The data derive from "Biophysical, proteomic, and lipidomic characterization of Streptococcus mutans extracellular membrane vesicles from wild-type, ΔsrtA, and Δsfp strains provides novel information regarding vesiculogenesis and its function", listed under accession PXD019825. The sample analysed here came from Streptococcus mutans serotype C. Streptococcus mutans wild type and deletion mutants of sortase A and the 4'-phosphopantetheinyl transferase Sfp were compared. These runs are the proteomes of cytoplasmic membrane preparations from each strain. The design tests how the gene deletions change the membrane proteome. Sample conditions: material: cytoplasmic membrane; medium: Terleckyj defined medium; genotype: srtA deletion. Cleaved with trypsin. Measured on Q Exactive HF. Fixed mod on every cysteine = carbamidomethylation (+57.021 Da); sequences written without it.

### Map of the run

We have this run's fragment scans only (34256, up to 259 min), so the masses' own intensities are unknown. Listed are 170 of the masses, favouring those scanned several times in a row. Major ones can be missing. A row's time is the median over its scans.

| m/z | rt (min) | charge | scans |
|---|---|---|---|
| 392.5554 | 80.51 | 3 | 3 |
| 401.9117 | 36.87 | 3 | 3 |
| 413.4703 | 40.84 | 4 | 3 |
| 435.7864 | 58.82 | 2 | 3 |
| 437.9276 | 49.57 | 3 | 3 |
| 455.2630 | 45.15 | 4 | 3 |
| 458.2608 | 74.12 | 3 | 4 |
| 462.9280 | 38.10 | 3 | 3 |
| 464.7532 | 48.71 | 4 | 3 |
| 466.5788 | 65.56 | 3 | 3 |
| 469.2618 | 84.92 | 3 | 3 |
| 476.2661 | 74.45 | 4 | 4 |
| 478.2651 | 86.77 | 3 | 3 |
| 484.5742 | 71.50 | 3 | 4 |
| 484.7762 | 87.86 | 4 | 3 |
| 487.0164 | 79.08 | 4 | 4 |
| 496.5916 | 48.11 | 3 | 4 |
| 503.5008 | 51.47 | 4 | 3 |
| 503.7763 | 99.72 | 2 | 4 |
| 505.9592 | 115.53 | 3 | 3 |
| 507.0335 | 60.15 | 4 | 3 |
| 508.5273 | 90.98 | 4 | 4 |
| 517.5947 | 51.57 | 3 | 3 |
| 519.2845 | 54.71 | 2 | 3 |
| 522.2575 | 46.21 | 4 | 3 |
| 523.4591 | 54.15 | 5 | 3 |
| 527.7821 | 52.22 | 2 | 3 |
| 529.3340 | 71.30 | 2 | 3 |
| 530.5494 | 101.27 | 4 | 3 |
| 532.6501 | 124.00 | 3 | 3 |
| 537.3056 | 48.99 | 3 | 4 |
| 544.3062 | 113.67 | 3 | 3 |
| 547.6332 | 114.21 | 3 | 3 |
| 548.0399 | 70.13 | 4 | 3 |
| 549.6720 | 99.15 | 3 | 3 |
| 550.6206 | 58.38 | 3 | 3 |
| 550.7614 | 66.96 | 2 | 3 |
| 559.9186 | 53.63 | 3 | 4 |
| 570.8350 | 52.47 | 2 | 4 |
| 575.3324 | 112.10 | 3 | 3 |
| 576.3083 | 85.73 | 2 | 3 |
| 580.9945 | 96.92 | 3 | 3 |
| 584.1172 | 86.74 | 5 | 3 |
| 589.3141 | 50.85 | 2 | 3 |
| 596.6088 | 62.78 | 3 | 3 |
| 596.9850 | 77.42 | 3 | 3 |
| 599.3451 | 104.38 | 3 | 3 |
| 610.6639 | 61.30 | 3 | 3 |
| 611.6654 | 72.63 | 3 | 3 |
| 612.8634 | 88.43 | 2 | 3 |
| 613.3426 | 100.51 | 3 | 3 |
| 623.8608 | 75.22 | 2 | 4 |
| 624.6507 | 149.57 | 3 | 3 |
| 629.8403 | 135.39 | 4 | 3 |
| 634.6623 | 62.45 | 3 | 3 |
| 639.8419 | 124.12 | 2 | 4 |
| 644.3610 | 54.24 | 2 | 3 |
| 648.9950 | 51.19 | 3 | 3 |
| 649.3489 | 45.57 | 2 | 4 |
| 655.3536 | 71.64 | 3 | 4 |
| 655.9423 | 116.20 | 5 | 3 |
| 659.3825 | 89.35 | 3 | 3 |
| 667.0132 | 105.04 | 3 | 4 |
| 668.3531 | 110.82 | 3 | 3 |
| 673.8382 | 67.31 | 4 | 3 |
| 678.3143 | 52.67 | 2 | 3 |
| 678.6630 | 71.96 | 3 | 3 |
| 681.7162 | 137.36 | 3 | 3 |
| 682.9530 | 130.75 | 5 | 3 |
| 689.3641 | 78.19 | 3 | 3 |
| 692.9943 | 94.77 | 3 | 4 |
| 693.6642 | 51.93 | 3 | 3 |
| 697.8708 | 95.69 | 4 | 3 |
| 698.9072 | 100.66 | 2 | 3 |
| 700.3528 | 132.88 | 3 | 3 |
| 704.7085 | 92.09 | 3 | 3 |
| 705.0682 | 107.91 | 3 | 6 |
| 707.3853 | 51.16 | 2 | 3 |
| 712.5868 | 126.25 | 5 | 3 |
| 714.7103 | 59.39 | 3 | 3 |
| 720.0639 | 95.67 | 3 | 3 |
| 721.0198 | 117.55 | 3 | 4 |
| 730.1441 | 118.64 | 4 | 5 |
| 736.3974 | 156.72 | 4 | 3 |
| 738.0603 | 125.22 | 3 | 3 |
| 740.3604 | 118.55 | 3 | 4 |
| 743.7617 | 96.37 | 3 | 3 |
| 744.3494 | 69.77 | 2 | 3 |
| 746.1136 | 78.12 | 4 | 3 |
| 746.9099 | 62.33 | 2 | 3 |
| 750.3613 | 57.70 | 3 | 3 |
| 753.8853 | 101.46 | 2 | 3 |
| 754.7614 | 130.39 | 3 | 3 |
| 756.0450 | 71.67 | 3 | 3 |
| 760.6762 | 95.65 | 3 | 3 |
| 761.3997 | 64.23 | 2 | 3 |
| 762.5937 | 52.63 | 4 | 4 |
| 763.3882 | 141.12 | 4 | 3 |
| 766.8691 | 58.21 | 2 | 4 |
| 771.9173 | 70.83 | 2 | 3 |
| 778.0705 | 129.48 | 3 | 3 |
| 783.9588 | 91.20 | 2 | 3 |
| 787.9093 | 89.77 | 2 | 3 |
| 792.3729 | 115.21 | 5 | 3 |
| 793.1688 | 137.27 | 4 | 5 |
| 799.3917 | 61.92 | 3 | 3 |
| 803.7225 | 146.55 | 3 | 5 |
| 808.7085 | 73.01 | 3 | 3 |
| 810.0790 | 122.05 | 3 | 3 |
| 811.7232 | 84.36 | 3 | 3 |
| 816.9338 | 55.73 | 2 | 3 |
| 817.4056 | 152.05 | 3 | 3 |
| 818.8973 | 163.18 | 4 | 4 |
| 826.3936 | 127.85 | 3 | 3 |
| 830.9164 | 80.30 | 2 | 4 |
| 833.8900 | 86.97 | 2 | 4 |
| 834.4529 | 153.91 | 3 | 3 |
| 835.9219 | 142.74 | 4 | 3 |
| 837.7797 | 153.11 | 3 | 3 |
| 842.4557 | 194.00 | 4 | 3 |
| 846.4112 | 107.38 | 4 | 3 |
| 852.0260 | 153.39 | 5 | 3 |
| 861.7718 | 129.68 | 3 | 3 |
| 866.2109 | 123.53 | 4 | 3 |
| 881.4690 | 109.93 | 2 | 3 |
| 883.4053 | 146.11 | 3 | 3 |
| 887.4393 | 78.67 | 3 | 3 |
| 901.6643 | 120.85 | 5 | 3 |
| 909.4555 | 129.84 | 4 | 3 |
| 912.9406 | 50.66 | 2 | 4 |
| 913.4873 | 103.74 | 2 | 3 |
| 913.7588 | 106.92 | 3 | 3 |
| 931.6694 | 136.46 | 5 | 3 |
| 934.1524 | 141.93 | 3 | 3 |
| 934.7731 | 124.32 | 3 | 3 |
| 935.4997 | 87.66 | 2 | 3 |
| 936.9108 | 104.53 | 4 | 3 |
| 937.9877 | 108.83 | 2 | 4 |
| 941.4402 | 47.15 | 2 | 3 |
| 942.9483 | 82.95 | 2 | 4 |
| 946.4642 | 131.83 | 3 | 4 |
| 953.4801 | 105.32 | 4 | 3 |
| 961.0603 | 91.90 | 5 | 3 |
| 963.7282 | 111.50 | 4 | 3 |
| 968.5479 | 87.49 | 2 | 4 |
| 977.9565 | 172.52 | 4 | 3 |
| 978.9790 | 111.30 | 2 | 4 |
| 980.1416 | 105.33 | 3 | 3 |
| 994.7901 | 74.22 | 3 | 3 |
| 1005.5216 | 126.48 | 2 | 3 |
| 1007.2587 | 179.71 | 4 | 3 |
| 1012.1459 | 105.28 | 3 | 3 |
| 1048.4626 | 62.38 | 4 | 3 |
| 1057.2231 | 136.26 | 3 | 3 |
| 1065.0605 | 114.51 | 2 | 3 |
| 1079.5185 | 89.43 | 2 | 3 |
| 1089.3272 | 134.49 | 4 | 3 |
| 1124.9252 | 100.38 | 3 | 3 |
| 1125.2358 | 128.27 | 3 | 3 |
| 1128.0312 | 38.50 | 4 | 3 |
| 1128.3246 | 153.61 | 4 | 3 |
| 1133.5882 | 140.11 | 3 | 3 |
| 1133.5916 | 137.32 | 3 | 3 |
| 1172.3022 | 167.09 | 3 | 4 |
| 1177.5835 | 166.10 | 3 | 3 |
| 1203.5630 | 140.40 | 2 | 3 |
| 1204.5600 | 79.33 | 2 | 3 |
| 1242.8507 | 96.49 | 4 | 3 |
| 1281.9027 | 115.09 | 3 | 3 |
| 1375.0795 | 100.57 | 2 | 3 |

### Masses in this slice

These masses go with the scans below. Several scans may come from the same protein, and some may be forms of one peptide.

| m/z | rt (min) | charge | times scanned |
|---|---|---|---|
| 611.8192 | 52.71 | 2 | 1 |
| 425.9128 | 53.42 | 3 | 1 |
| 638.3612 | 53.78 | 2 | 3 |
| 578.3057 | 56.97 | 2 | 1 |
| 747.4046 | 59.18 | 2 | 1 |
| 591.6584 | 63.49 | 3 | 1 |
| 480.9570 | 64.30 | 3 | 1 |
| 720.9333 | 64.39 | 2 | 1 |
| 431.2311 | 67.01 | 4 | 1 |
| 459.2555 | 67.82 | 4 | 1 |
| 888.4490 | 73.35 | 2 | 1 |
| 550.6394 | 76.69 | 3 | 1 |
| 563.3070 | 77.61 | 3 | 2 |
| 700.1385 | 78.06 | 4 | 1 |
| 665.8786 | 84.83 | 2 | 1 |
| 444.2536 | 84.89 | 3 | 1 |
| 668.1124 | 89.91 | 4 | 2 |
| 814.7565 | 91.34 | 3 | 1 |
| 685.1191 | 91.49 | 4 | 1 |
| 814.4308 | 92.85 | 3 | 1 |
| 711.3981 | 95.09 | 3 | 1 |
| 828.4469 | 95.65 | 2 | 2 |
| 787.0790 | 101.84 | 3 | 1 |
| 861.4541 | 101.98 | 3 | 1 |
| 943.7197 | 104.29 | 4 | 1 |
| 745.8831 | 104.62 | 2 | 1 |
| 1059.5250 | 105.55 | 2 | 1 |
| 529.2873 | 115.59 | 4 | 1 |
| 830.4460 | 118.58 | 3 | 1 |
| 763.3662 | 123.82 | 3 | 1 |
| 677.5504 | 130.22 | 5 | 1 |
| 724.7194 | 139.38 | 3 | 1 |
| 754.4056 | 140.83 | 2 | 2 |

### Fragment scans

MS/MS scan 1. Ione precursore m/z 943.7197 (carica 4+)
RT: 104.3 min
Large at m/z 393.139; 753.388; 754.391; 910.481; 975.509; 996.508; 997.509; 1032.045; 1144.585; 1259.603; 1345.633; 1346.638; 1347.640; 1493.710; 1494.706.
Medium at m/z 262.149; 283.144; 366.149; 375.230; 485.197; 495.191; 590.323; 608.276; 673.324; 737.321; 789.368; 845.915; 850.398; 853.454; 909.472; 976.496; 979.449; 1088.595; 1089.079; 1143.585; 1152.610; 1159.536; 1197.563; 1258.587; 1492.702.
Peak assignments:
y16^2: 975.509
y17^2 +L: 1032.045
y18^2 +I: 1088.595
y19^2 +Q: 1152.610
b3 +NNH: 366.149
b5 +LE: 608.276
b6 +E: 737.321
b7 +L: 850.398
b8 +E: 979.449
Possible sequences:
1) NNHLEELESEDSAQILPYQSAQEFRNDLQLIK: highly likely, 90%

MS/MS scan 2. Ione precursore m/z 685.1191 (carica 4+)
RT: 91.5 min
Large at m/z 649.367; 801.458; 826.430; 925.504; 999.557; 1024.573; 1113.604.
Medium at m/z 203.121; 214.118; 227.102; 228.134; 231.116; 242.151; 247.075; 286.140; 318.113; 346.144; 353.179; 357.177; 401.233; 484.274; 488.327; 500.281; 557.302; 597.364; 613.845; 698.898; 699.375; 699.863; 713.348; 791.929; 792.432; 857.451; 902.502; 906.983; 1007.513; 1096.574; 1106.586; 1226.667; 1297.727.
Peak assignments:
y4: 488.327
y7 +PTD: 801.458
y7^2: 401.233
y8 +T: 902.502
y9 +P: 999.557
y9^2: 500.281
y10 +N: 1113.604
y10^2: 557.302
y11 +I: 1226.667
y11^2: 613.845
y12 +A: 1297.727
y12^2: 649.367
y13^2 +V: 698.898
y15^2 +DA: 791.929
y16^2 +M: 857.451
y17^2 +V: 906.983
b5: 484.274
b6 +L: 597.364
b8 +ND: 826.430
b9 +V: 925.504
b10 +V: 1024.573
y10-NH3: 1096.574
VM-CO internal: 203.121
LN internal: 228.134
VM internal: 231.116
AVA internal: 242.151
MD internal: 247.075
DAV internal: 286.140
MDA internal: 318.113
VMD internal: 346.144
DAVA internal: 357.177
y15^2+i: 792.432
Possible sequences:
1) IP(ox)SAVLNDVVMDAVAINPTPTDKGKR: almost certain, 99%

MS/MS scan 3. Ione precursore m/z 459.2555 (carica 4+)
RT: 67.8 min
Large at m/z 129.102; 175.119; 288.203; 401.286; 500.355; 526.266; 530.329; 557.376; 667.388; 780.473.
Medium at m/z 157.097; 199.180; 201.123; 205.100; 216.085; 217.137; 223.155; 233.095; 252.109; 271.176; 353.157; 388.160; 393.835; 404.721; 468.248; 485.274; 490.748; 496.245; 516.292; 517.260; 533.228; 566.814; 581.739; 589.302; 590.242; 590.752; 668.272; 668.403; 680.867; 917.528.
Peak assignments:
y1 +R: 175.119
y2 +L: 288.203
y3 +L: 401.286
y4 +E: 530.329
y5 +H: 667.388
y6 +I: 780.473
y7 +H: 917.528
y8^2 +N: 516.292
y9^2 +T: 566.814
y11^2 +DL: 680.867
b5: 589.302
y2-NH3: 271.176
TM-CO internal: 205.100
TM internal: 233.095
NH internal: 252.109
TNH internal: 353.157
Possible sequences:
1) KTMLDLTNHIHELLR: almost certain, 99%

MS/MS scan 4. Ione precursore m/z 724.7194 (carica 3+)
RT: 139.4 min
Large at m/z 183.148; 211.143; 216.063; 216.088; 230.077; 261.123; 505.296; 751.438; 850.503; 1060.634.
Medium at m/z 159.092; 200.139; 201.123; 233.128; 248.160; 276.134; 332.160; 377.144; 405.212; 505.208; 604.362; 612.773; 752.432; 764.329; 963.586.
Peak assignments:
y2 +TK: 248.160
y5 +SAV: 505.296
y6 +V: 604.362
y7 +F: 751.438
y8 +V: 850.503
y9 +I: 963.586
y10 +P: 1060.634
b2 +DN: 230.077
b3 +F: 377.144
b4 +Q: 505.208
y4-NH3^2: 201.123
b6-NH3: 764.329
IP-CO internal: 183.148
IP internal: 211.143
PY-CO internal: 233.128
PY internal: 261.123
FQ internal: 276.134
PYA internal: 332.160
QYI internal: 405.212
Possible sequences:
1) DNFQYIPYAPIVFVSAVTK: almost certain, 99%

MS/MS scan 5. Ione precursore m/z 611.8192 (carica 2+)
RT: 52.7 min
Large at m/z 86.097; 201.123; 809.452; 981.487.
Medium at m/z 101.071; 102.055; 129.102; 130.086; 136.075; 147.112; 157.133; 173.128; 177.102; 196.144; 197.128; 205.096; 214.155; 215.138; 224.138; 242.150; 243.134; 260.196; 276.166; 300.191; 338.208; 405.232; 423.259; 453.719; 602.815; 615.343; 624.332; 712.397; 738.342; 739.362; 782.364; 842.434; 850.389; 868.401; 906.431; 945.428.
Peak assignments:
y1 +K: 147.112
y2 +L: 260.196
y3 +Y: 423.259
y5 +NS: 624.332
y6 +D: 739.362
y7 +E: 868.401
y8 +L: 981.487
b2 +QL: 242.150
y1-H2O: 129.102
y1-NH3: 130.086
y7-H2O: 850.389
b2-H2O: 224.138
b3-NH3: 338.208
b7-H2O: 782.364
b8-H2O: 945.428
a1: 101.071
a2: 214.155
prec-H2O^2: 602.815
LE-CO internal: 215.138
LE internal: 243.134
imm. L/I: 86.097
imm. E: 102.055
imm. Y: 136.075
Possible sequences:
1) QLLEDNSYLK: almost certain, 99%

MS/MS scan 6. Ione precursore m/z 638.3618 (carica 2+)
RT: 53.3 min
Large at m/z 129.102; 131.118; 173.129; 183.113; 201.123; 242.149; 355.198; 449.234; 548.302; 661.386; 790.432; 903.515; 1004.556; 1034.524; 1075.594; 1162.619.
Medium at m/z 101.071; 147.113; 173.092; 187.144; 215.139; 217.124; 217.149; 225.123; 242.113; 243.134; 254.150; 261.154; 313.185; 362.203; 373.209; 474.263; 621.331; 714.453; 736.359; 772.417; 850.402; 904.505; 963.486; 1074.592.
Peak assignments:
y1 +K: 147.113
y3 +SQ: 362.203
y4 +S: 449.234
y5 +V: 548.302
y6 +L: 661.386
y7 +E: 790.432
y8 +I: 903.515
y9 +T: 1004.556
y10 +A: 1075.594
y11 +S: 1162.619
b2 +LS: 201.123
b4 +AT: 373.209
y1-H2O: 129.102
y7-H2O: 772.417
b2-H2O: 183.113
b3-H2O: 254.150
b4-H2O: 355.198
a2: 173.129
AT internal: 173.092
TI-CO internal: 187.144
TI internal: 215.139
IE-H2O internal: 225.123
IE internal: 243.134
imm. Q: 101.071
Possible sequences:
1) LSATIELVSSQK: almost certain, 99%

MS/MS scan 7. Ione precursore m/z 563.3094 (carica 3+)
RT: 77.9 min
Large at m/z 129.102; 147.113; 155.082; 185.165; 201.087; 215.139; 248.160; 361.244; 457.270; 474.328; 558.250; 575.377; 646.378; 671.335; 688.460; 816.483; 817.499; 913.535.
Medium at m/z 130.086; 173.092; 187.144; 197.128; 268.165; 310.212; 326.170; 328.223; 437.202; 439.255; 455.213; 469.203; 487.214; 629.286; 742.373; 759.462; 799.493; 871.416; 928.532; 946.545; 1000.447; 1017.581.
Peak assignments:
y1 +K: 147.113
y2 +T: 248.160
y3 +L: 361.244
y4 +I: 474.328
y5 +T: 575.377
y6 +I: 688.460
y7 +E: 817.499
y8 +E: 946.545
y9 +A: 1017.581
b4: 487.214
b5 +A: 558.250
b6 +I: 671.335
b7 +A: 742.373
b8 +E: 871.416
y1-H2O: 129.102
y1-NH3: 130.086
y7-H2O: 799.493
y8-H2O: 928.532
b4-H2O: 469.203
EA-CO internal: 173.092
IT-CO internal: 187.144
IT-H2O internal: 197.128
EA internal: 201.087
IT internal: 215.139
ITI-H2O internal: 310.212
ITI internal: 328.223
Possible sequences:
1) NDKEAIAEEITILTK: almost certain, 99%

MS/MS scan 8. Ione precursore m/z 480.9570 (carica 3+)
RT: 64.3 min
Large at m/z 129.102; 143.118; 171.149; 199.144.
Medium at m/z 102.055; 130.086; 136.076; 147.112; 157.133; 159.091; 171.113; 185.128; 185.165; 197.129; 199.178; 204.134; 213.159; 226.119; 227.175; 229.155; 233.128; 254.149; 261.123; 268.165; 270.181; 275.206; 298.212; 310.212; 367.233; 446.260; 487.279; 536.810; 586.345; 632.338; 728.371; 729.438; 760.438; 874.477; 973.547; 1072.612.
Peak assignments:
y1 +K: 147.112
y4 +DAI: 446.260
y5 +W: 632.338
y6 +K: 760.438
y7 +N: 874.477
y8 +V: 973.547
y8^2: 487.279
y9 +V: 1072.612
y9^2: 536.810
y10^2 +V: 586.345
b2 +GI: 171.113
b3 +V: 270.181
y1-H2O: 129.102
y1-NH3: 130.086
a2: 143.118
AI-CO internal: 157.133
VV-CO internal: 171.149
AI internal: 185.128
IV-CO internal: 185.165
VV internal: 199.144
IV internal: 213.159
VVV internal: 298.212
imm. W: 159.091
Possible sequences:
1) GIVVVVNKWDAIK: almost certain, 99%

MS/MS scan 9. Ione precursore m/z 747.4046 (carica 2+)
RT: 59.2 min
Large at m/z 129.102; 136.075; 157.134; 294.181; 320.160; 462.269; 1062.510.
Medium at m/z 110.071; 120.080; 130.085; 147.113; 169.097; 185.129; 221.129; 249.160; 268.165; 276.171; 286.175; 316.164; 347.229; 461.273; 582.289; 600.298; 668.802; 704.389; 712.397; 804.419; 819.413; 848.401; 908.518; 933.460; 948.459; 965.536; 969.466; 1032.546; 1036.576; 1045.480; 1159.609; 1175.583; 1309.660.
Peak assignments:
y1 +K: 147.113
y2 +F: 294.181
y4 +PA: 462.269
y8: 933.460
y11 +TFK: 1309.660
b2 +AI: 185.129
b3 +T: 286.175
b7: 804.419
b9 +LD: 1032.546
y1-H2O: 129.102
y1-NH3: 130.085
y2-H2O: 276.171
b3-H2O: 268.165
a2: 157.134
PAF internal: 316.164
imm. F: 120.080
Possible sequences:
1) AITFKENLDPAFK: almost certain, 99%
Probably co-isolated: GVYLNEDGSVNLSK (2+), giving b3 320.160, y3 347.229, y4 461.273, y7 704.389, y8 819.413, y9 948.459, y10 1062.510, y11 1175.583

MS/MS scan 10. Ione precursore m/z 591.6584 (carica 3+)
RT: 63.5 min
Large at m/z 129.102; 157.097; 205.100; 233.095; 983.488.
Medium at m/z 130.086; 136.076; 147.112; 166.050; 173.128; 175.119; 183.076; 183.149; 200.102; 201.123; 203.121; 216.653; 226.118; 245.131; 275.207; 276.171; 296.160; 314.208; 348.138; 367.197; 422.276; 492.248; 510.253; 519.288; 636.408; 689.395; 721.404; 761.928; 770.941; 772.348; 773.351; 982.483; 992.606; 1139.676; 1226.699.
Peak assignments:
y1 +K: 147.112
y2 +K: 275.207
y3 +F: 422.276
y5 +TL: 636.408
y8 +DKI: 992.606
y9 +F: 1139.676
y10 +S: 1226.699
y13^2 +GSA: 721.404
y14^2 +V: 770.941
b2 +TM: 233.095
y1-H2O: 129.102
y1-NH3: 130.086
y14-H2O^2: 761.928
a2: 205.100
Possible sequences:
1) TMVGSASFDKITLFKK: almost certain, 99%

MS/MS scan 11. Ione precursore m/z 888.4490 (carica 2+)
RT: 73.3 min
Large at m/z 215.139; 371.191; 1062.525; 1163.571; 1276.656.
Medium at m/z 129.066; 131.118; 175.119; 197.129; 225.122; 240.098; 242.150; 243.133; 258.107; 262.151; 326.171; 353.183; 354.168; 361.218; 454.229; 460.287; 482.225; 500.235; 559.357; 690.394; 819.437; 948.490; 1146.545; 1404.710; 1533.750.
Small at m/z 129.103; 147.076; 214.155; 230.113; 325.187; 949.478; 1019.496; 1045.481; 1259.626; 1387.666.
Peak assignments:
y1 +R: 175.119
y2 +S: 262.151
y3 +V: 361.218
y4 +V: 460.287
y5 +V: 559.357
y6 +M: 690.394
y7 +E: 819.437
y8 +E: 948.490
y9 +N: 1062.525
y10 +T: 1163.571
y11 +L: 1276.656
y12 +Q: 1404.710
y13 +E: 1533.750
b2 +EI: 243.133
b4 +EQ: 500.235
y10-NH3: 1146.545
y11-NH3: 1259.626
b2-H2O: 225.122
b3-H2O: 354.168
b4-H2O: 482.225
a2: 215.139
QL-CO internal: 214.155
EQ-CO internal: 230.113
EQ-H2O internal: 240.098
QL internal: 242.150
EQ internal: 258.107
IEQ-H2O internal: 353.183
IEQ internal: 371.191
Possible sequences:
1) EIEQLTNEEMVVVSR: almost certain, 99%

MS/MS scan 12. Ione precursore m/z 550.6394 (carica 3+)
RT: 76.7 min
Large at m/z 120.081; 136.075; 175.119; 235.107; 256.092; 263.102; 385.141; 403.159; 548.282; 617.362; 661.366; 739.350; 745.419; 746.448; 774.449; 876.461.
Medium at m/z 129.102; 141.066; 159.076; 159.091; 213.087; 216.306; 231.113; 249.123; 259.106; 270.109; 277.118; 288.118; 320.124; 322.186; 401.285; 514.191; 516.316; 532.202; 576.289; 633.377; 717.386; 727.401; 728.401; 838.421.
Peak assignments:
y1 +R: 175.119
y3 +II: 401.285
y4 +D: 516.316
y5 +T: 617.362
y6 +Q: 745.419
y7 +M: 876.461
b4: 548.282
b5 +L: 661.366
b6 +I: 774.449
y6-H2O: 727.401
y6-NH3: 728.401
imm. Y: 136.075
Possible sequences:
1) RYVELIMQTDIIR: almost certain, 99%

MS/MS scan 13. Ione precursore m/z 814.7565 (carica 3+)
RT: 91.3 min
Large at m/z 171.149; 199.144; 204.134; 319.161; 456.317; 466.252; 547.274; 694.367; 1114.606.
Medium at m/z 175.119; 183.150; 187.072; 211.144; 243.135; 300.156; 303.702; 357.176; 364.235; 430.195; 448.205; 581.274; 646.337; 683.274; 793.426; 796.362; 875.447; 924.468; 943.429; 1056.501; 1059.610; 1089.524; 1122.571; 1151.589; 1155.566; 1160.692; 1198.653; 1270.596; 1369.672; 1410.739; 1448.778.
Peak assignments:
y2 +GK: 204.134
y3 +N(deam): 319.161
y4 +E: 448.205
y5 +V: 547.274
y6 +V: 646.337
y8 +TQ: 875.447
y10 +DV: 1089.524
y13 +FLV: 1448.778
y21^2: 1122.571
b2 +VV: 199.144
y4-H2O: 430.195
a2: 171.149
Possible sequences:
1) VVSGASENHLFLVDVTQVVEN(deam)GK: highly likely, 90%

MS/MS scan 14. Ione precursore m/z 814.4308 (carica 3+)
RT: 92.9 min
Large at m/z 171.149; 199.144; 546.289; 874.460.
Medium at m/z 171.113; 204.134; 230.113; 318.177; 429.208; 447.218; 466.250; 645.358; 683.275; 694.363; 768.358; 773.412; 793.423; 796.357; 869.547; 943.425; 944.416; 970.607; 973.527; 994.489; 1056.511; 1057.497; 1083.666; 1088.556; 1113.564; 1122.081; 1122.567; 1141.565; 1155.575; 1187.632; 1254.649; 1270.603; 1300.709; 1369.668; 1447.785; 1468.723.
Compared with scan 13, this peptide measures about 0.98 Da lighter. Shared peaks include scan 13's b2 and y2. Moved by the same mass: that scan's y3 to 318.177, y4 to 447.218, y5 to 546.289, y6 to 645.358, y8 to 874.460.
Peak assignments:
y2 +GK: 204.134
y3 +N: 318.177
y4 +E: 447.218
y5 +V: 546.289
y6 +V: 645.358
y7 +Q: 773.412
y8 +T: 874.460
y9 +V: 973.527
y10 +D: 1088.556
y11 +V: 1187.632
y12 +L: 1300.709
y13 +F: 1447.785
y21^2: 1122.081
b2 +VV: 199.144
b10: 994.489
b11 +F: 1141.565
b12 +L: 1254.649
b14 +VD: 1468.723
y4-H2O: 429.208
y21-NH3^2: 1113.564
a2: 171.149
TQ internal: 230.113
Possible sequences:
1) VVSGASENHLFLVDVTQVVENGK: almost certain, 99%

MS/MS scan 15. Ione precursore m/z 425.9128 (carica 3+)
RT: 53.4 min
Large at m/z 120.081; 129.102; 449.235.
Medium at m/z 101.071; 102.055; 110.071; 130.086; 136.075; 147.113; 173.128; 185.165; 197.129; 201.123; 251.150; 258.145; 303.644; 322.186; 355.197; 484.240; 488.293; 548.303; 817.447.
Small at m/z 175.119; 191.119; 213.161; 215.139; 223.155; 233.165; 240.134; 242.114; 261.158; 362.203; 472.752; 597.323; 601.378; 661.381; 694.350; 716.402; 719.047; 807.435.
Same neutral mass as scan 6, in a different charge state and at about the same time. The peaks in common include that scan's b2, y1, y3, y4, y5 and y6.
Peak assignments:
y1 +K: 147.113
y3 +SQ: 362.203
y4 +S: 449.235
y5 +V: 548.303
y6 +L: 661.381
b2 +LS: 201.123
y1-H2O: 129.102
y1-NH3: 130.086
y2-NH3: 258.145
b4-H2O: 355.197
b6-H2O: 597.323
a2: 173.128
imm. Q: 101.071
imm. E: 102.055
Possible sequences:
1) LSATIELVSSQK: highly likely, 90%

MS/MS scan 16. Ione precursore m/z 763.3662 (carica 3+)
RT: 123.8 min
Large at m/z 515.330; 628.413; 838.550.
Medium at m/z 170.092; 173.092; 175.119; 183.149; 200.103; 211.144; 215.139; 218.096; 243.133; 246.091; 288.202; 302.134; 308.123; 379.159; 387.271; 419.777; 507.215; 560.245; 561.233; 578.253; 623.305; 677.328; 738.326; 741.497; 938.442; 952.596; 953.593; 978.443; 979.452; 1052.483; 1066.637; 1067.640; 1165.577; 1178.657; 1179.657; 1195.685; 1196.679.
Peak assignments:
y5: 623.305
y6 +D: 738.326
y8 +SL: 938.442
y9 +N: 1052.483
y10 +L: 1165.577
b2 +NM: 246.091
a2: 218.096
Possible sequences:
1) NMIDYGSQTLLNSLDFAEEK: highly likely, 90%
Probably co-isolated: SGYAQAVTAELENNPLIQVIR (3+), giving y1 175.119, y2 288.202, b3 308.123, b4 379.159, y3 387.271, b5 507.215, y4 515.330, b6 578.253, y5 628.413, b7 677.328, y6 741.497, y7 838.550, y8 952.596, y9 1066.637, y10 1195.685

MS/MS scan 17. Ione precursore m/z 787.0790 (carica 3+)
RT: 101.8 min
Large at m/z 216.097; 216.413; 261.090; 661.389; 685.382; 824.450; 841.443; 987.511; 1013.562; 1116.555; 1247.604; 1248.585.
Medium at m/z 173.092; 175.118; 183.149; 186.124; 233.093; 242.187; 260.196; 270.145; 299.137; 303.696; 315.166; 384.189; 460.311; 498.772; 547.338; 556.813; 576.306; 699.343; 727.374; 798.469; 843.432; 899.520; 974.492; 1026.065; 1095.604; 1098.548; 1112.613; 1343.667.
Peak assignments:
y2 +IK: 260.196
y4 +SL: 460.311
y5 +S: 547.338
y6 +N: 661.389
y7 +Y: 824.450
y8 +Y: 987.511
y9 +E: 1116.555
y10 +M: 1247.604
b2 +LK: 242.187
b6: 685.382
b7 +I: 798.469
b8 +T: 899.520
b9 +N: 1013.562
b10 +V: 1112.613
b10^2: 556.813
y9-H2O: 1098.548
b9-NH3^2: 498.772
b10-NH3: 1095.604
TN internal: 216.097
ME-CO internal: 233.093
ME internal: 261.090
VTN internal: 315.166
Possible sequences:
1) LKVTNEITNVMEYYNSSLIK: almost certain, 99%

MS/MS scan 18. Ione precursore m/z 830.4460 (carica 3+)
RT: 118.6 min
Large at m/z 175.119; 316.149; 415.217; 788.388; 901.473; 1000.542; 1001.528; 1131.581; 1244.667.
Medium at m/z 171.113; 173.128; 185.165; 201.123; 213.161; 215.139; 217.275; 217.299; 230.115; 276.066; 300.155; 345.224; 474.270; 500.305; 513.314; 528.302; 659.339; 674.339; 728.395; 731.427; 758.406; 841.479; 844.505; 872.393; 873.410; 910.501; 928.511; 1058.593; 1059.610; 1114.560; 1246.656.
Peak assignments:
y1 +R: 175.119
y3 +GI: 345.224
y4 +E: 474.270
y7 +NAE: 788.388
y8 +L: 901.473
y9 +V: 1000.542
y10 +M: 1131.581
y11 +L: 1244.667
y10-NH3: 1114.560
GI internal: 171.113
IV-CO internal: 185.165
IV internal: 213.161
AID internal: 300.155
SDI internal: 316.149
SDIV internal: 415.217
Possible sequences:
1) AM(ox)RAIDRSDIVLMVLNAEEGIR via the M+1 peak: highly likely, 90%

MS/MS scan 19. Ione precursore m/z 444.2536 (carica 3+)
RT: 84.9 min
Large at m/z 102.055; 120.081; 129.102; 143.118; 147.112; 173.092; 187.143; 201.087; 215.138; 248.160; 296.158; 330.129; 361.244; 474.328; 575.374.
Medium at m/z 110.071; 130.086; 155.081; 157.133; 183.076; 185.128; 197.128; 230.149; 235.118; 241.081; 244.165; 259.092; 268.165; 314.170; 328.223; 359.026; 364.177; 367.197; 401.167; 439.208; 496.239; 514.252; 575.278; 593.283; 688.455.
Relative to scan 7, the neutral mass is about 357.17 Da lighter. Shared peaks include that scan's y1, y2, y3, y4, y5 and y6. Shifted by that mass: scan 7's b5 to 201.087 (b2 here), b6 to 314.170 (b3 here), b8 to 514.252 (b5 here).
Peak assignments:
y1 +K: 147.112
y2 +T: 248.160
y3 +L: 361.244
y4 +I: 474.328
y5 +T: 575.374
y6 +I: 688.455
b2 +EA: 201.087
b3 +I: 314.170
b5 +AE: 514.252
y1-H2O: 129.102
y1-NH3: 130.086
y2-H2O: 230.149
b2-H2O: 183.076
b3-H2O: 296.158
b4-H2O: 367.197
b5-H2O: 496.239
a1: 102.055
a2: 173.092
AI-CO internal: 157.133
AI internal: 185.128
IT-CO internal: 187.143
IT-H2O internal: 197.128
IT internal: 215.138
EE-H2O internal: 241.081
EE internal: 259.092
ITI internal: 328.223
AEE internal: 330.129
Possible sequences:
1) EAIAEEITILTK: almost certain, 99%

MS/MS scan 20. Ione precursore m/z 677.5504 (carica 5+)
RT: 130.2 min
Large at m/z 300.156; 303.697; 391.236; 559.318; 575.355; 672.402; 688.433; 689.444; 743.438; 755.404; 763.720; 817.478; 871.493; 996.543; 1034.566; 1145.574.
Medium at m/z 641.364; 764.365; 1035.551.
Peak assignments:
y3 +MLK: 391.236
y5 +AI: 575.355
y6 +L: 688.433
y7 +E: 817.478
b3 +DAL: 300.156
b21^3: 763.720
Possible sequences:
1) DALGEDVIKQHIISHTESISDMFELAIMLK: about even, 60%

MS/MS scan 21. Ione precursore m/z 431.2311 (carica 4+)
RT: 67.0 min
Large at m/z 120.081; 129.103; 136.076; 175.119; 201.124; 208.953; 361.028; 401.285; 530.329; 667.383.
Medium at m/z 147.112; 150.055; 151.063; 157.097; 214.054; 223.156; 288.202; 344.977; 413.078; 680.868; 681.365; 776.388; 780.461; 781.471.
Against scan 3, the neutral mass is about 112.10 Da lighter. The peaks in common include that scan's y1, y2, y3, y4, y5 and y11^2.
Peak assignments:
y1 +R: 175.119
y2 +L: 288.202
y3 +L: 401.285
y4 +E: 530.329
y5 +H: 667.383
y11^2: 680.868
y11^2+i: 681.365
Possible sequences:
1) TM(ox)LDLTNHIHELLR: almost certain, 99%

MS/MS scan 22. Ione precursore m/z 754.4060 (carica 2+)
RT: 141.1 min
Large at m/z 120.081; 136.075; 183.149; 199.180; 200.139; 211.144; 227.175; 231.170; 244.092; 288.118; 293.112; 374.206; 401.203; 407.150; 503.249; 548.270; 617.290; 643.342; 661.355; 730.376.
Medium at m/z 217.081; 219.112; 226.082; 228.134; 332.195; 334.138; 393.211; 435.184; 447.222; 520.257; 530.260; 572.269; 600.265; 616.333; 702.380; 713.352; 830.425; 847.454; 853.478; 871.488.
Peak assignments:
y2 +LV: 231.170
y7: 847.454
b2 +LL: 227.175
b6: 661.355
b8 +PL: 871.488
y7-NH3: 830.425
b6-H2O: 643.342
b8-H2O: 853.478
a2: 199.180
TDA internal: 288.118
DAF internal: 334.138
PLY internal: 374.206
LTDA internal: 401.203
TDAF internal: 435.184
PLYE internal: 503.249
PLYEN internal: 617.290
PLYENL internal: 730.376
imm. F: 120.081
imm. Y: 136.075
Possible sequences:
1) LLTDAFPLYENLV: highly likely, 90%

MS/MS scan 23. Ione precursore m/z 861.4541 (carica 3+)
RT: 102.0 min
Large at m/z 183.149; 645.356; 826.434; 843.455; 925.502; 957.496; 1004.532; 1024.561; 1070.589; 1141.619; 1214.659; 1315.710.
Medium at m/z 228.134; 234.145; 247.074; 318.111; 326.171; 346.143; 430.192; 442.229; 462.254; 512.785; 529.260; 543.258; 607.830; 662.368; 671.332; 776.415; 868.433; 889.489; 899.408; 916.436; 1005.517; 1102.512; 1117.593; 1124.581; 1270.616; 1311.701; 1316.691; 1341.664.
Peak assignments:
y6: 645.356
y8 +PT: 843.455
y9 +N: 957.496
y10 +I: 1070.589
y11 +A: 1141.619
y13 +AV: 1311.701
b12: 1270.616
b13 +A: 1341.664
y8-NH3: 826.434
y11-NH3: 1124.581
a2: 183.149
VLND internal: 442.229
Possible sequences:
1) IPSAVLNDVVM(ox)DAVAINPTPTDKGK via the M+1 peak: more likely than not, 80%

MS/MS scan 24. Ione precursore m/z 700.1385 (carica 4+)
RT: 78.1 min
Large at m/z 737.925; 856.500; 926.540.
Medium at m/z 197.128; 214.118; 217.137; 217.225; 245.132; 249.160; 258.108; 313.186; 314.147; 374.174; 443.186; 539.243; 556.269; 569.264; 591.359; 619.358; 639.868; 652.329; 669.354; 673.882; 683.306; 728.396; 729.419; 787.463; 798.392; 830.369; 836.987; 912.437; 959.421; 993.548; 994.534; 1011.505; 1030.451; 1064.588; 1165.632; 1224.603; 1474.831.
Peak assignments:
y7: 856.500
y8 +H: 993.548
y9 +A: 1064.588
y10 +T: 1165.632
y11^2 +L: 639.868
y13 +PV: 1474.831
y13^2: 737.925
y14^2 +V: 787.463
y15^2 +V: 836.987
b3 +NAQ: 314.147
b4 +E: 443.186
b5 +I: 556.269
b6 +L: 669.354
b7 +E: 798.392
b8 +N: 912.437
b9 +V: 1011.505
b11 +NV: 1224.603
y13-NH3^2: 729.419
b5-NH3: 539.243
b6-NH3: 652.329
VP internal: 197.128
NV internal: 214.118
QE internal: 258.108
VNV internal: 313.186
Possible sequences:
1) NAQEILENVNVVPVLTAHPTQVQRK: almost certain, 99%

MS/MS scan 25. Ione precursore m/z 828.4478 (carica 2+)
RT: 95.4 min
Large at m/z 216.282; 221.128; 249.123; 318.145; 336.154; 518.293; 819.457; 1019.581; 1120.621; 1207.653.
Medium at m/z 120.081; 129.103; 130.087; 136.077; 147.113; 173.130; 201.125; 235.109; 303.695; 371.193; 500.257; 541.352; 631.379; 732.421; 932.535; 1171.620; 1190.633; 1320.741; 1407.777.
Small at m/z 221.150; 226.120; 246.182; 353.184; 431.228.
Peak assignments:
y1 +K: 147.113
y2 +V: 246.182
y5 +SNA: 518.293
y6 +I: 631.379
y7 +T: 732.421
y8 +S: 819.457
y9 +L: 932.535
y10 +S: 1019.581
y11 +T: 1120.621
y12 +S: 1207.653
y13 +L: 1320.741
y14 +S: 1407.777
b2 +TF: 249.123
b3 +S: 336.154
y1-H2O: 129.103
y1-NH3: 130.087
y12-NH3: 1190.633
b3-H2O: 318.145
b4-H2O: 431.228
a2: 221.128
SL-CO internal: 173.130
SL internal: 201.125
FS internal: 235.109
imm. F: 120.081
Possible sequences:
1) TFSLSTSLSTISNAVK: almost certain, 99%

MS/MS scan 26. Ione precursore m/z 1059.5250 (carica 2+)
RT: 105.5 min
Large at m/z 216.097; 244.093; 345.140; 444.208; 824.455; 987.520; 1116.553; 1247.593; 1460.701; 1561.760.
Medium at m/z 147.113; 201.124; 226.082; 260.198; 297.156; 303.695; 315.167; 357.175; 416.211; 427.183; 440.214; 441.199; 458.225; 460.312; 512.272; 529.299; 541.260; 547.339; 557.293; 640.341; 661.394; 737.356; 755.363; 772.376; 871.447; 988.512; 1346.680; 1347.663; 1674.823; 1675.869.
Relative to scan 17, this peptide measures about 241.18 Da lighter. Shared peaks include that scan's y2, y4, y5, y6, y7, y8, y9 and y10. Moved by the same mass: that scan's b6 to 444.208 (b4 here), b7 to 557.293 (b5 here), b9 to 772.376 (b7 here), b10 to 871.447 (b8 here).
Peak assignments:
y1 +K: 147.113
y2 +I: 260.198
y4 +SL: 460.312
y5 +S: 547.339
y6 +N: 661.394
y7 +Y: 824.455
y8 +Y: 987.520
y9 +E: 1116.553
y10 +M: 1247.593
y11 +V: 1346.680
y12 +N: 1460.701
y13 +T: 1561.760
y14 +I: 1674.823
b2 +VT: 201.124
b3 +N: 315.167
b4 +E: 444.208
b5 +I: 557.293
b7 +TN: 772.376
b8 +V: 871.447
b3-H2O: 297.156
b4-NH3: 427.183
b6-H2O: 640.341
b7-NH3: 755.363
a4: 416.211
a5: 529.299
TN internal: 216.097
NE-H2O internal: 226.082
NE internal: 244.093
TNE internal: 345.140
NEI internal: 357.175
TNEI internal: 458.225
Possible sequences:
1) VTNEITNVMEYYNSSLIK: almost certain, 99%

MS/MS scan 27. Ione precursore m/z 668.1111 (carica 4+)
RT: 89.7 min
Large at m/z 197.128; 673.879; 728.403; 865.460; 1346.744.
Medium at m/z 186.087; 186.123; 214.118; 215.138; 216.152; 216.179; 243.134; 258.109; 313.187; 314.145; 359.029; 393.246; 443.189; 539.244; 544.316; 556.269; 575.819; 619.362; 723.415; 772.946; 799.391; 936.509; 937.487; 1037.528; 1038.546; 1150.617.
Relative to scan 24, this peptide measures about 128.11 Da lighter. Recurring here: that scan's b3, b4 and b5. Moved by the same mass, divided by the ion's charge: that scan's y7 to 728.403 (y6 here), y10 to 1037.528 (y9 here), y11^2 to 575.819 (y10^2 here), y13 to 1346.744 (y12 here), y13^2 to 673.879 (y12^2 here).
Peak assignments:
y6: 728.403
y7 +H: 865.460
y8 +A: 936.509
y9 +T: 1037.528
y10 +L: 1150.617
y10^2: 575.819
y12 +PV: 1346.744
y12^2: 673.879
y13^2 +V: 723.415
y14^2 +V: 772.946
b2 +NA: 186.087
b3 +Q: 314.145
b4 +E: 443.189
b5 +I: 556.269
b5-NH3: 539.244
NV-CO internal: 186.123
VP internal: 197.128
NV internal: 214.118
LT internal: 215.138
EI internal: 243.134
QE internal: 258.109
VNV internal: 313.187
Possible sequences:
1) NAQEILENVNVVPVLTAHPTQVQR: highly likely, 90%

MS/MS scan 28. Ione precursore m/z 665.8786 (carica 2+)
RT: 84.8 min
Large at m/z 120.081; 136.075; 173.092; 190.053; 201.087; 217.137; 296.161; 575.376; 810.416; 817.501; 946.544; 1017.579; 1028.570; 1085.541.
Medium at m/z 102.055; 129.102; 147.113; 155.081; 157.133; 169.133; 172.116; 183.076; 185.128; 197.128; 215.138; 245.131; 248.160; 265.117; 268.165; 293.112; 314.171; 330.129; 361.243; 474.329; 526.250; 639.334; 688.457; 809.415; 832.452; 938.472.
Same neutral mass as scan 19, at another charge and at about the same time. The peaks in common include that scan's b2, b3, y1, y2, y3, y4, y5 and y6.
Peak assignments:
y1 +K: 147.113
y2 +T: 248.160
y3 +L: 361.243
y4 +I: 474.329
y5 +T: 575.376
y6 +I: 688.457
y7 +E: 817.501
y8 +E: 946.544
y9 +A: 1017.579
b2 +EA: 201.087
b3 +I: 314.171
y1-H2O: 129.102
b2-H2O: 183.076
b3-H2O: 296.161
a1: 102.055
a2: 173.092
AI-CO internal: 157.133
AI internal: 185.128
IT-H2O internal: 197.128
IT internal: 215.138
AEE internal: 330.129
Possible sequences:
1) EAIAEEITILTK: almost certain, 99%

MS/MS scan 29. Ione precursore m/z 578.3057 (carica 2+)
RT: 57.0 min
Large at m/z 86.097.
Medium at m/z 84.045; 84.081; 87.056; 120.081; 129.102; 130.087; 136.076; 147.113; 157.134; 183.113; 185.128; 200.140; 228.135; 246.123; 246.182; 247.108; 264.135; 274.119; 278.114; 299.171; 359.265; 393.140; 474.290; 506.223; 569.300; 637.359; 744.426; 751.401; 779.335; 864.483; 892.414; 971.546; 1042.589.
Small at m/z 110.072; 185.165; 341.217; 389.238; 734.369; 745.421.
Peak assignments:
y1 +K: 147.113
y2 +V: 246.182
y3 +I: 359.265
y4 +D: 474.290
y5 +Y: 637.359
y6 +N: 751.401
y7 +L: 864.483
y1-H2O: 129.102
y1-NH3: 130.087
y6-NH3: 734.369
b2-H2O: 274.119
b6-H2O: 779.335
b7-H2O: 892.414
a2: 264.135
prec-H2O^2: 569.300
LN-CO internal: 200.140
LN internal: 228.135
NY internal: 278.114
NYD internal: 393.140
LNYD internal: 506.223
imm. Q-NH3: 84.045
imm. K-NH3: 84.081
imm. L/I: 86.097
imm. N: 87.056
imm. Y: 136.076
Possible sequences:
1) QYLNYDIVK: almost certain, 99%

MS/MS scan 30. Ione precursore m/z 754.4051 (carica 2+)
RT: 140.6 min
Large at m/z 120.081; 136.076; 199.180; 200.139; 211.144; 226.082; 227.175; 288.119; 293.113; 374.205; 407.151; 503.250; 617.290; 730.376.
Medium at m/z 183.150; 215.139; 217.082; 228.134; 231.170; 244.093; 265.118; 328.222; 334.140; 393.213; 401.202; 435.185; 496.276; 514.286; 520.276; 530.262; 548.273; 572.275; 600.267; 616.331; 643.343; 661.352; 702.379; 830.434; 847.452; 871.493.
Same precursor as scan 22. Shared peaks include that scan's b2, b6, b8, y2 and y7.
Peak assignments:
y2 +LV: 231.170
y7: 847.452
b2 +LL: 227.175
b3 +T: 328.222
b5 +DA: 514.286
b6 +F: 661.352
b8 +PL: 871.493
y7-NH3: 830.434
b5-H2O: 496.276
b6-H2O: 643.343
a2: 199.180
TDA internal: 288.119
DAF internal: 334.140
PLY internal: 374.205
LTDA internal: 401.202
TDAF internal: 435.185
PLYE internal: 503.250
PLYEN internal: 617.290
PLYENL internal: 730.376
imm. F: 120.081
imm. Y: 136.076
Possible sequences:
1) LLTDAFPLYENLV: almost certain, 99%

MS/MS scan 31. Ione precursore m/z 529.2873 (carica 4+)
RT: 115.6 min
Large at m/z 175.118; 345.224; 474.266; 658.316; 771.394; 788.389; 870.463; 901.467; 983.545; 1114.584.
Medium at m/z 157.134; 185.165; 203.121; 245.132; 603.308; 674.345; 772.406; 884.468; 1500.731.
Peak assignments:
y1 +R: 175.118
y3 +GI: 345.224
y4 +E: 474.266
y5 +E: 603.308
y6 +A: 674.345
y7 +N: 788.389
y8 +L: 901.467
b6: 658.316
b7 +I: 771.394
b8 +V: 870.463
b9 +L: 983.545
b10 +M: 1114.584
a2: 157.134
LM internal: 245.132
Possible sequences:
1) AIDRSDIVLMVLNAEEGIR: almost certain, 99%

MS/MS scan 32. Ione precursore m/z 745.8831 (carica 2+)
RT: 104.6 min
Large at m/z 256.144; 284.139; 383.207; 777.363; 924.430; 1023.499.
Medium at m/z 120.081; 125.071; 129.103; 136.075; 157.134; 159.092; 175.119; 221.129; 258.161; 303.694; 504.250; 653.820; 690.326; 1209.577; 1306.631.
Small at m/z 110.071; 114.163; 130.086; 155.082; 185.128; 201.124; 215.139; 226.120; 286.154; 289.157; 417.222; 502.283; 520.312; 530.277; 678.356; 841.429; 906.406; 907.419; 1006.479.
Peak assignments:
y1 +R: 175.119
y3 +QN: 417.222
y4 +S: 504.250
y5 +W: 690.326
y6 +S: 777.363
y7 +F: 924.430
y8 +V: 1023.499
y9 +W: 1209.577
y10 +P: 1306.631
y10^2: 653.820
b2 +AI: 185.128
y8-NH3: 1006.479
a2: 157.134
PW-CO internal: 256.144
WV-CO internal: 258.161
PW internal: 284.139
WV internal: 286.154
PWV internal: 383.207
PWVF internal: 530.277
imm. F: 120.081
imm. W: 159.092
Possible sequences:
1) AIPWVFSWSQNR: almost certain, 99%

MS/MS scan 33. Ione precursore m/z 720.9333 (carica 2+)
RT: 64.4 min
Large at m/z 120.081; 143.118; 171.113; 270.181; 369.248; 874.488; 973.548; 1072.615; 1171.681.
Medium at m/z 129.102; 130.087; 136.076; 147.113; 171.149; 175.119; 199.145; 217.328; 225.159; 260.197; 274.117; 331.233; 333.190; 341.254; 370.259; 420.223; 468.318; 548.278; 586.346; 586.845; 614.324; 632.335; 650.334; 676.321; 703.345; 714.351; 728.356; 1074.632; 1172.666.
The same neutral mass as scan 8, at another charge and at about the same time. Recurring here: scan 8's b2, b3, y1, y5, y8, y9 and y10^2.
Peak assignments:
y1 +K: 147.113
y2 +I: 260.197
y3 +A: 331.233
y5 +WD: 632.335
y8 +VNK: 973.548
y9 +V: 1072.615
y10 +V: 1171.681
y10^2: 586.346
b2 +GI: 171.113
b3 +V: 270.181
b4 +V: 369.248
b5 +V: 468.318
y1-H2O: 129.102
y1-NH3: 130.087
y5-H2O: 614.324
a2: 143.118
a4: 341.254
VV-CO internal: 171.149
VV internal: 199.145
y10^2+i: 586.845
Possible sequences:
1) GIVVVVNKWDAIK: almost certain, 99%

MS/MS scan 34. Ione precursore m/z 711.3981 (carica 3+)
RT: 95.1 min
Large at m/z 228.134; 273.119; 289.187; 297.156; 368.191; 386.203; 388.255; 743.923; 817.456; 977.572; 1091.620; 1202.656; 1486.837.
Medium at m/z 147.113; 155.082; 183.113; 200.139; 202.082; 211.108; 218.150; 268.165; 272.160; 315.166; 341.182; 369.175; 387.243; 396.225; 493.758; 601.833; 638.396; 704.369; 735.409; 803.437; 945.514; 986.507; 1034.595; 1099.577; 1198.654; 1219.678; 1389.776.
Peak assignments:
y1 +K: 147.113
y2 +A: 218.150
y3 +A: 289.187
y4 +V: 388.255
y6 +HI: 638.396
y9 +PLE: 977.572
y10 +G: 1034.595
y11 +G: 1091.620
y12 +Q: 1219.678
y14 +GL: 1389.776
y15 +P: 1486.837
y15^2: 743.923
y16^2 +F: 817.456
b2 +IN: 228.134
b3 +S: 315.166
b4 +A: 386.203
y3-NH3: 272.160
y12-NH3: 1202.656
y12-NH3^2: 601.833
y15-NH3^2: 735.409
b2-NH3: 211.108
b3-H2O: 297.156
b4-H2O: 368.191
b4-NH3: 369.175
a2: 200.139
PG internal: 155.082
NS internal: 202.082
PGL internal: 268.165
NSA internal: 273.119
PGLQ internal: 396.225
Possible sequences:
1) INSAIFPGLQGGPLEHIVAAK: almost certain, 99%

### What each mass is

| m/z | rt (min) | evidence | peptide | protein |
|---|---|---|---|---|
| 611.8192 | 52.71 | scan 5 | QLLEDNSYLK | ppc |
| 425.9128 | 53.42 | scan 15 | LSATIELVSSQK | ppc |
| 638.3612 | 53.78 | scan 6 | LSATIELVSSQK | ppc |
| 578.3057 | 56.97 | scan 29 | QYLNYDIVK | ppc |
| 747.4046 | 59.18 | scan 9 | AITFKENLDPAFK | glyA |
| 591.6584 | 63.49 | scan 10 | TMVGSASFDKITLFKK | ppc |
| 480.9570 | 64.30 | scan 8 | GIVVVVNKWDAIK | der |
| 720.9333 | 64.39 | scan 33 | GIVVVVNKWDAIK | der |
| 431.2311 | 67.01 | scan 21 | TM(ox)LDLTNHIHELLR | ppc |
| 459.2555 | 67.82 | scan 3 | KTMLDLTNHIHELLR | ppc |
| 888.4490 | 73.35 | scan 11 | EIEQLTNEEMVVVSR | ppc |
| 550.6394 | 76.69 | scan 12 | RYVELIMQTDIIR | ppc |
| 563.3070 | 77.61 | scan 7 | NDKEAIAEEITILTK | ppc |
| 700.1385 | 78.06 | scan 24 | NAQEILENVNVVPVLTAHPTQVQRK | ppc |
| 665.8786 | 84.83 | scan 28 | EAIAEEITILTK | ppc |
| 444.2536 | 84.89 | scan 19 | EAIAEEITILTK | ppc |
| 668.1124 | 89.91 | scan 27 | NAQEILENVNVVPVLTAHPTQVQR | ppc |
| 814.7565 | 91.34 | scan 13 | VVSGASENHLFLVDVTQVVEN(deam)GK | glyA |
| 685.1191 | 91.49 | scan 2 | IP(ox)SAVLNDVVMDAVAINPTPTDKGKR | der |
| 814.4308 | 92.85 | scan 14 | VVSGASENHLFLVDVTQVVENGK | glyA |
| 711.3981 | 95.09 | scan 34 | INSAIFPGLQGGPLEHIVAAK | glyA |
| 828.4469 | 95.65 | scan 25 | TFSLSTSLSTISNAVK | ppc |
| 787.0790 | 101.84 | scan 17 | LKVTNEITNVMEYYNSSLIK | ppc |
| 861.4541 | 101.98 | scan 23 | IPSAVLNDVVM(ox)DAVAINPTPTDKGK via the M+1 peak (uncertain) | der, if the peptide is right |
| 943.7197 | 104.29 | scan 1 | NNHLEELESEDSAQILPYQSAQEFRNDLQLIK | ppc |
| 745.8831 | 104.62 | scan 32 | AIPWVFSWSQNR | ppc |
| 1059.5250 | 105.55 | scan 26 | VTNEITNVMEYYNSSLIK | ppc |
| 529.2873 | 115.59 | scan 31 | AIDRSDIVLMVLNAEEGIR | der |
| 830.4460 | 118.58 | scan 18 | AM(ox)RAIDRSDIVLMVLNAEEGIR via the M+1 peak | der |
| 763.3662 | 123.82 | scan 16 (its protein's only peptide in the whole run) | NMIDYGSQTLLNSLDFAEEK | Methyltransferase small domain-containing protein (Q8DU32) (rests on one peptide) |
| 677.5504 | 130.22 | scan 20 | DALGEDVIKQHIISHTESISDMFELAIMLK (uncertain) | ppc, if the peptide is right |
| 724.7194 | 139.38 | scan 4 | DNFQYIPYAPIVFVSAVTK | der |
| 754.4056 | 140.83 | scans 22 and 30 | LLTDAFPLYENLV | glyA |

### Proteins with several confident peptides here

- Scans 1, 3, 5, 6, 7, 10, 11, 12, 15, 17, 19, 21, 24, 25, 26, 27, 28, 29 and 32: 17 peptides of Phosphoenolpyruvate carboxylase (ppc, Q8DV10). These scans cover residues 10-24, 32-47, 60-74, 109-159, 180-192, 196-215, 287-302, 340-371, 541-549, 741-752 and 846-855 of its 907 residues. Scan 20 may belong here too.
- Scans 2, 4, 8, 18, 31 and 33: 5 peptides of GTPase Der (der, Q8DS90). These scans cover residues 251-272, 288-300, 315-333 and 354-379 of its 436 residues. Scan 23 may belong here too.
- Scans 9, 13, 14, 22, 30 and 34: 4 peptides of Serine hydroxymethyltransferase (glyA, Q8DU67). These scans cover residues 251-284, 309-331 and 408-420 of its 420 residues.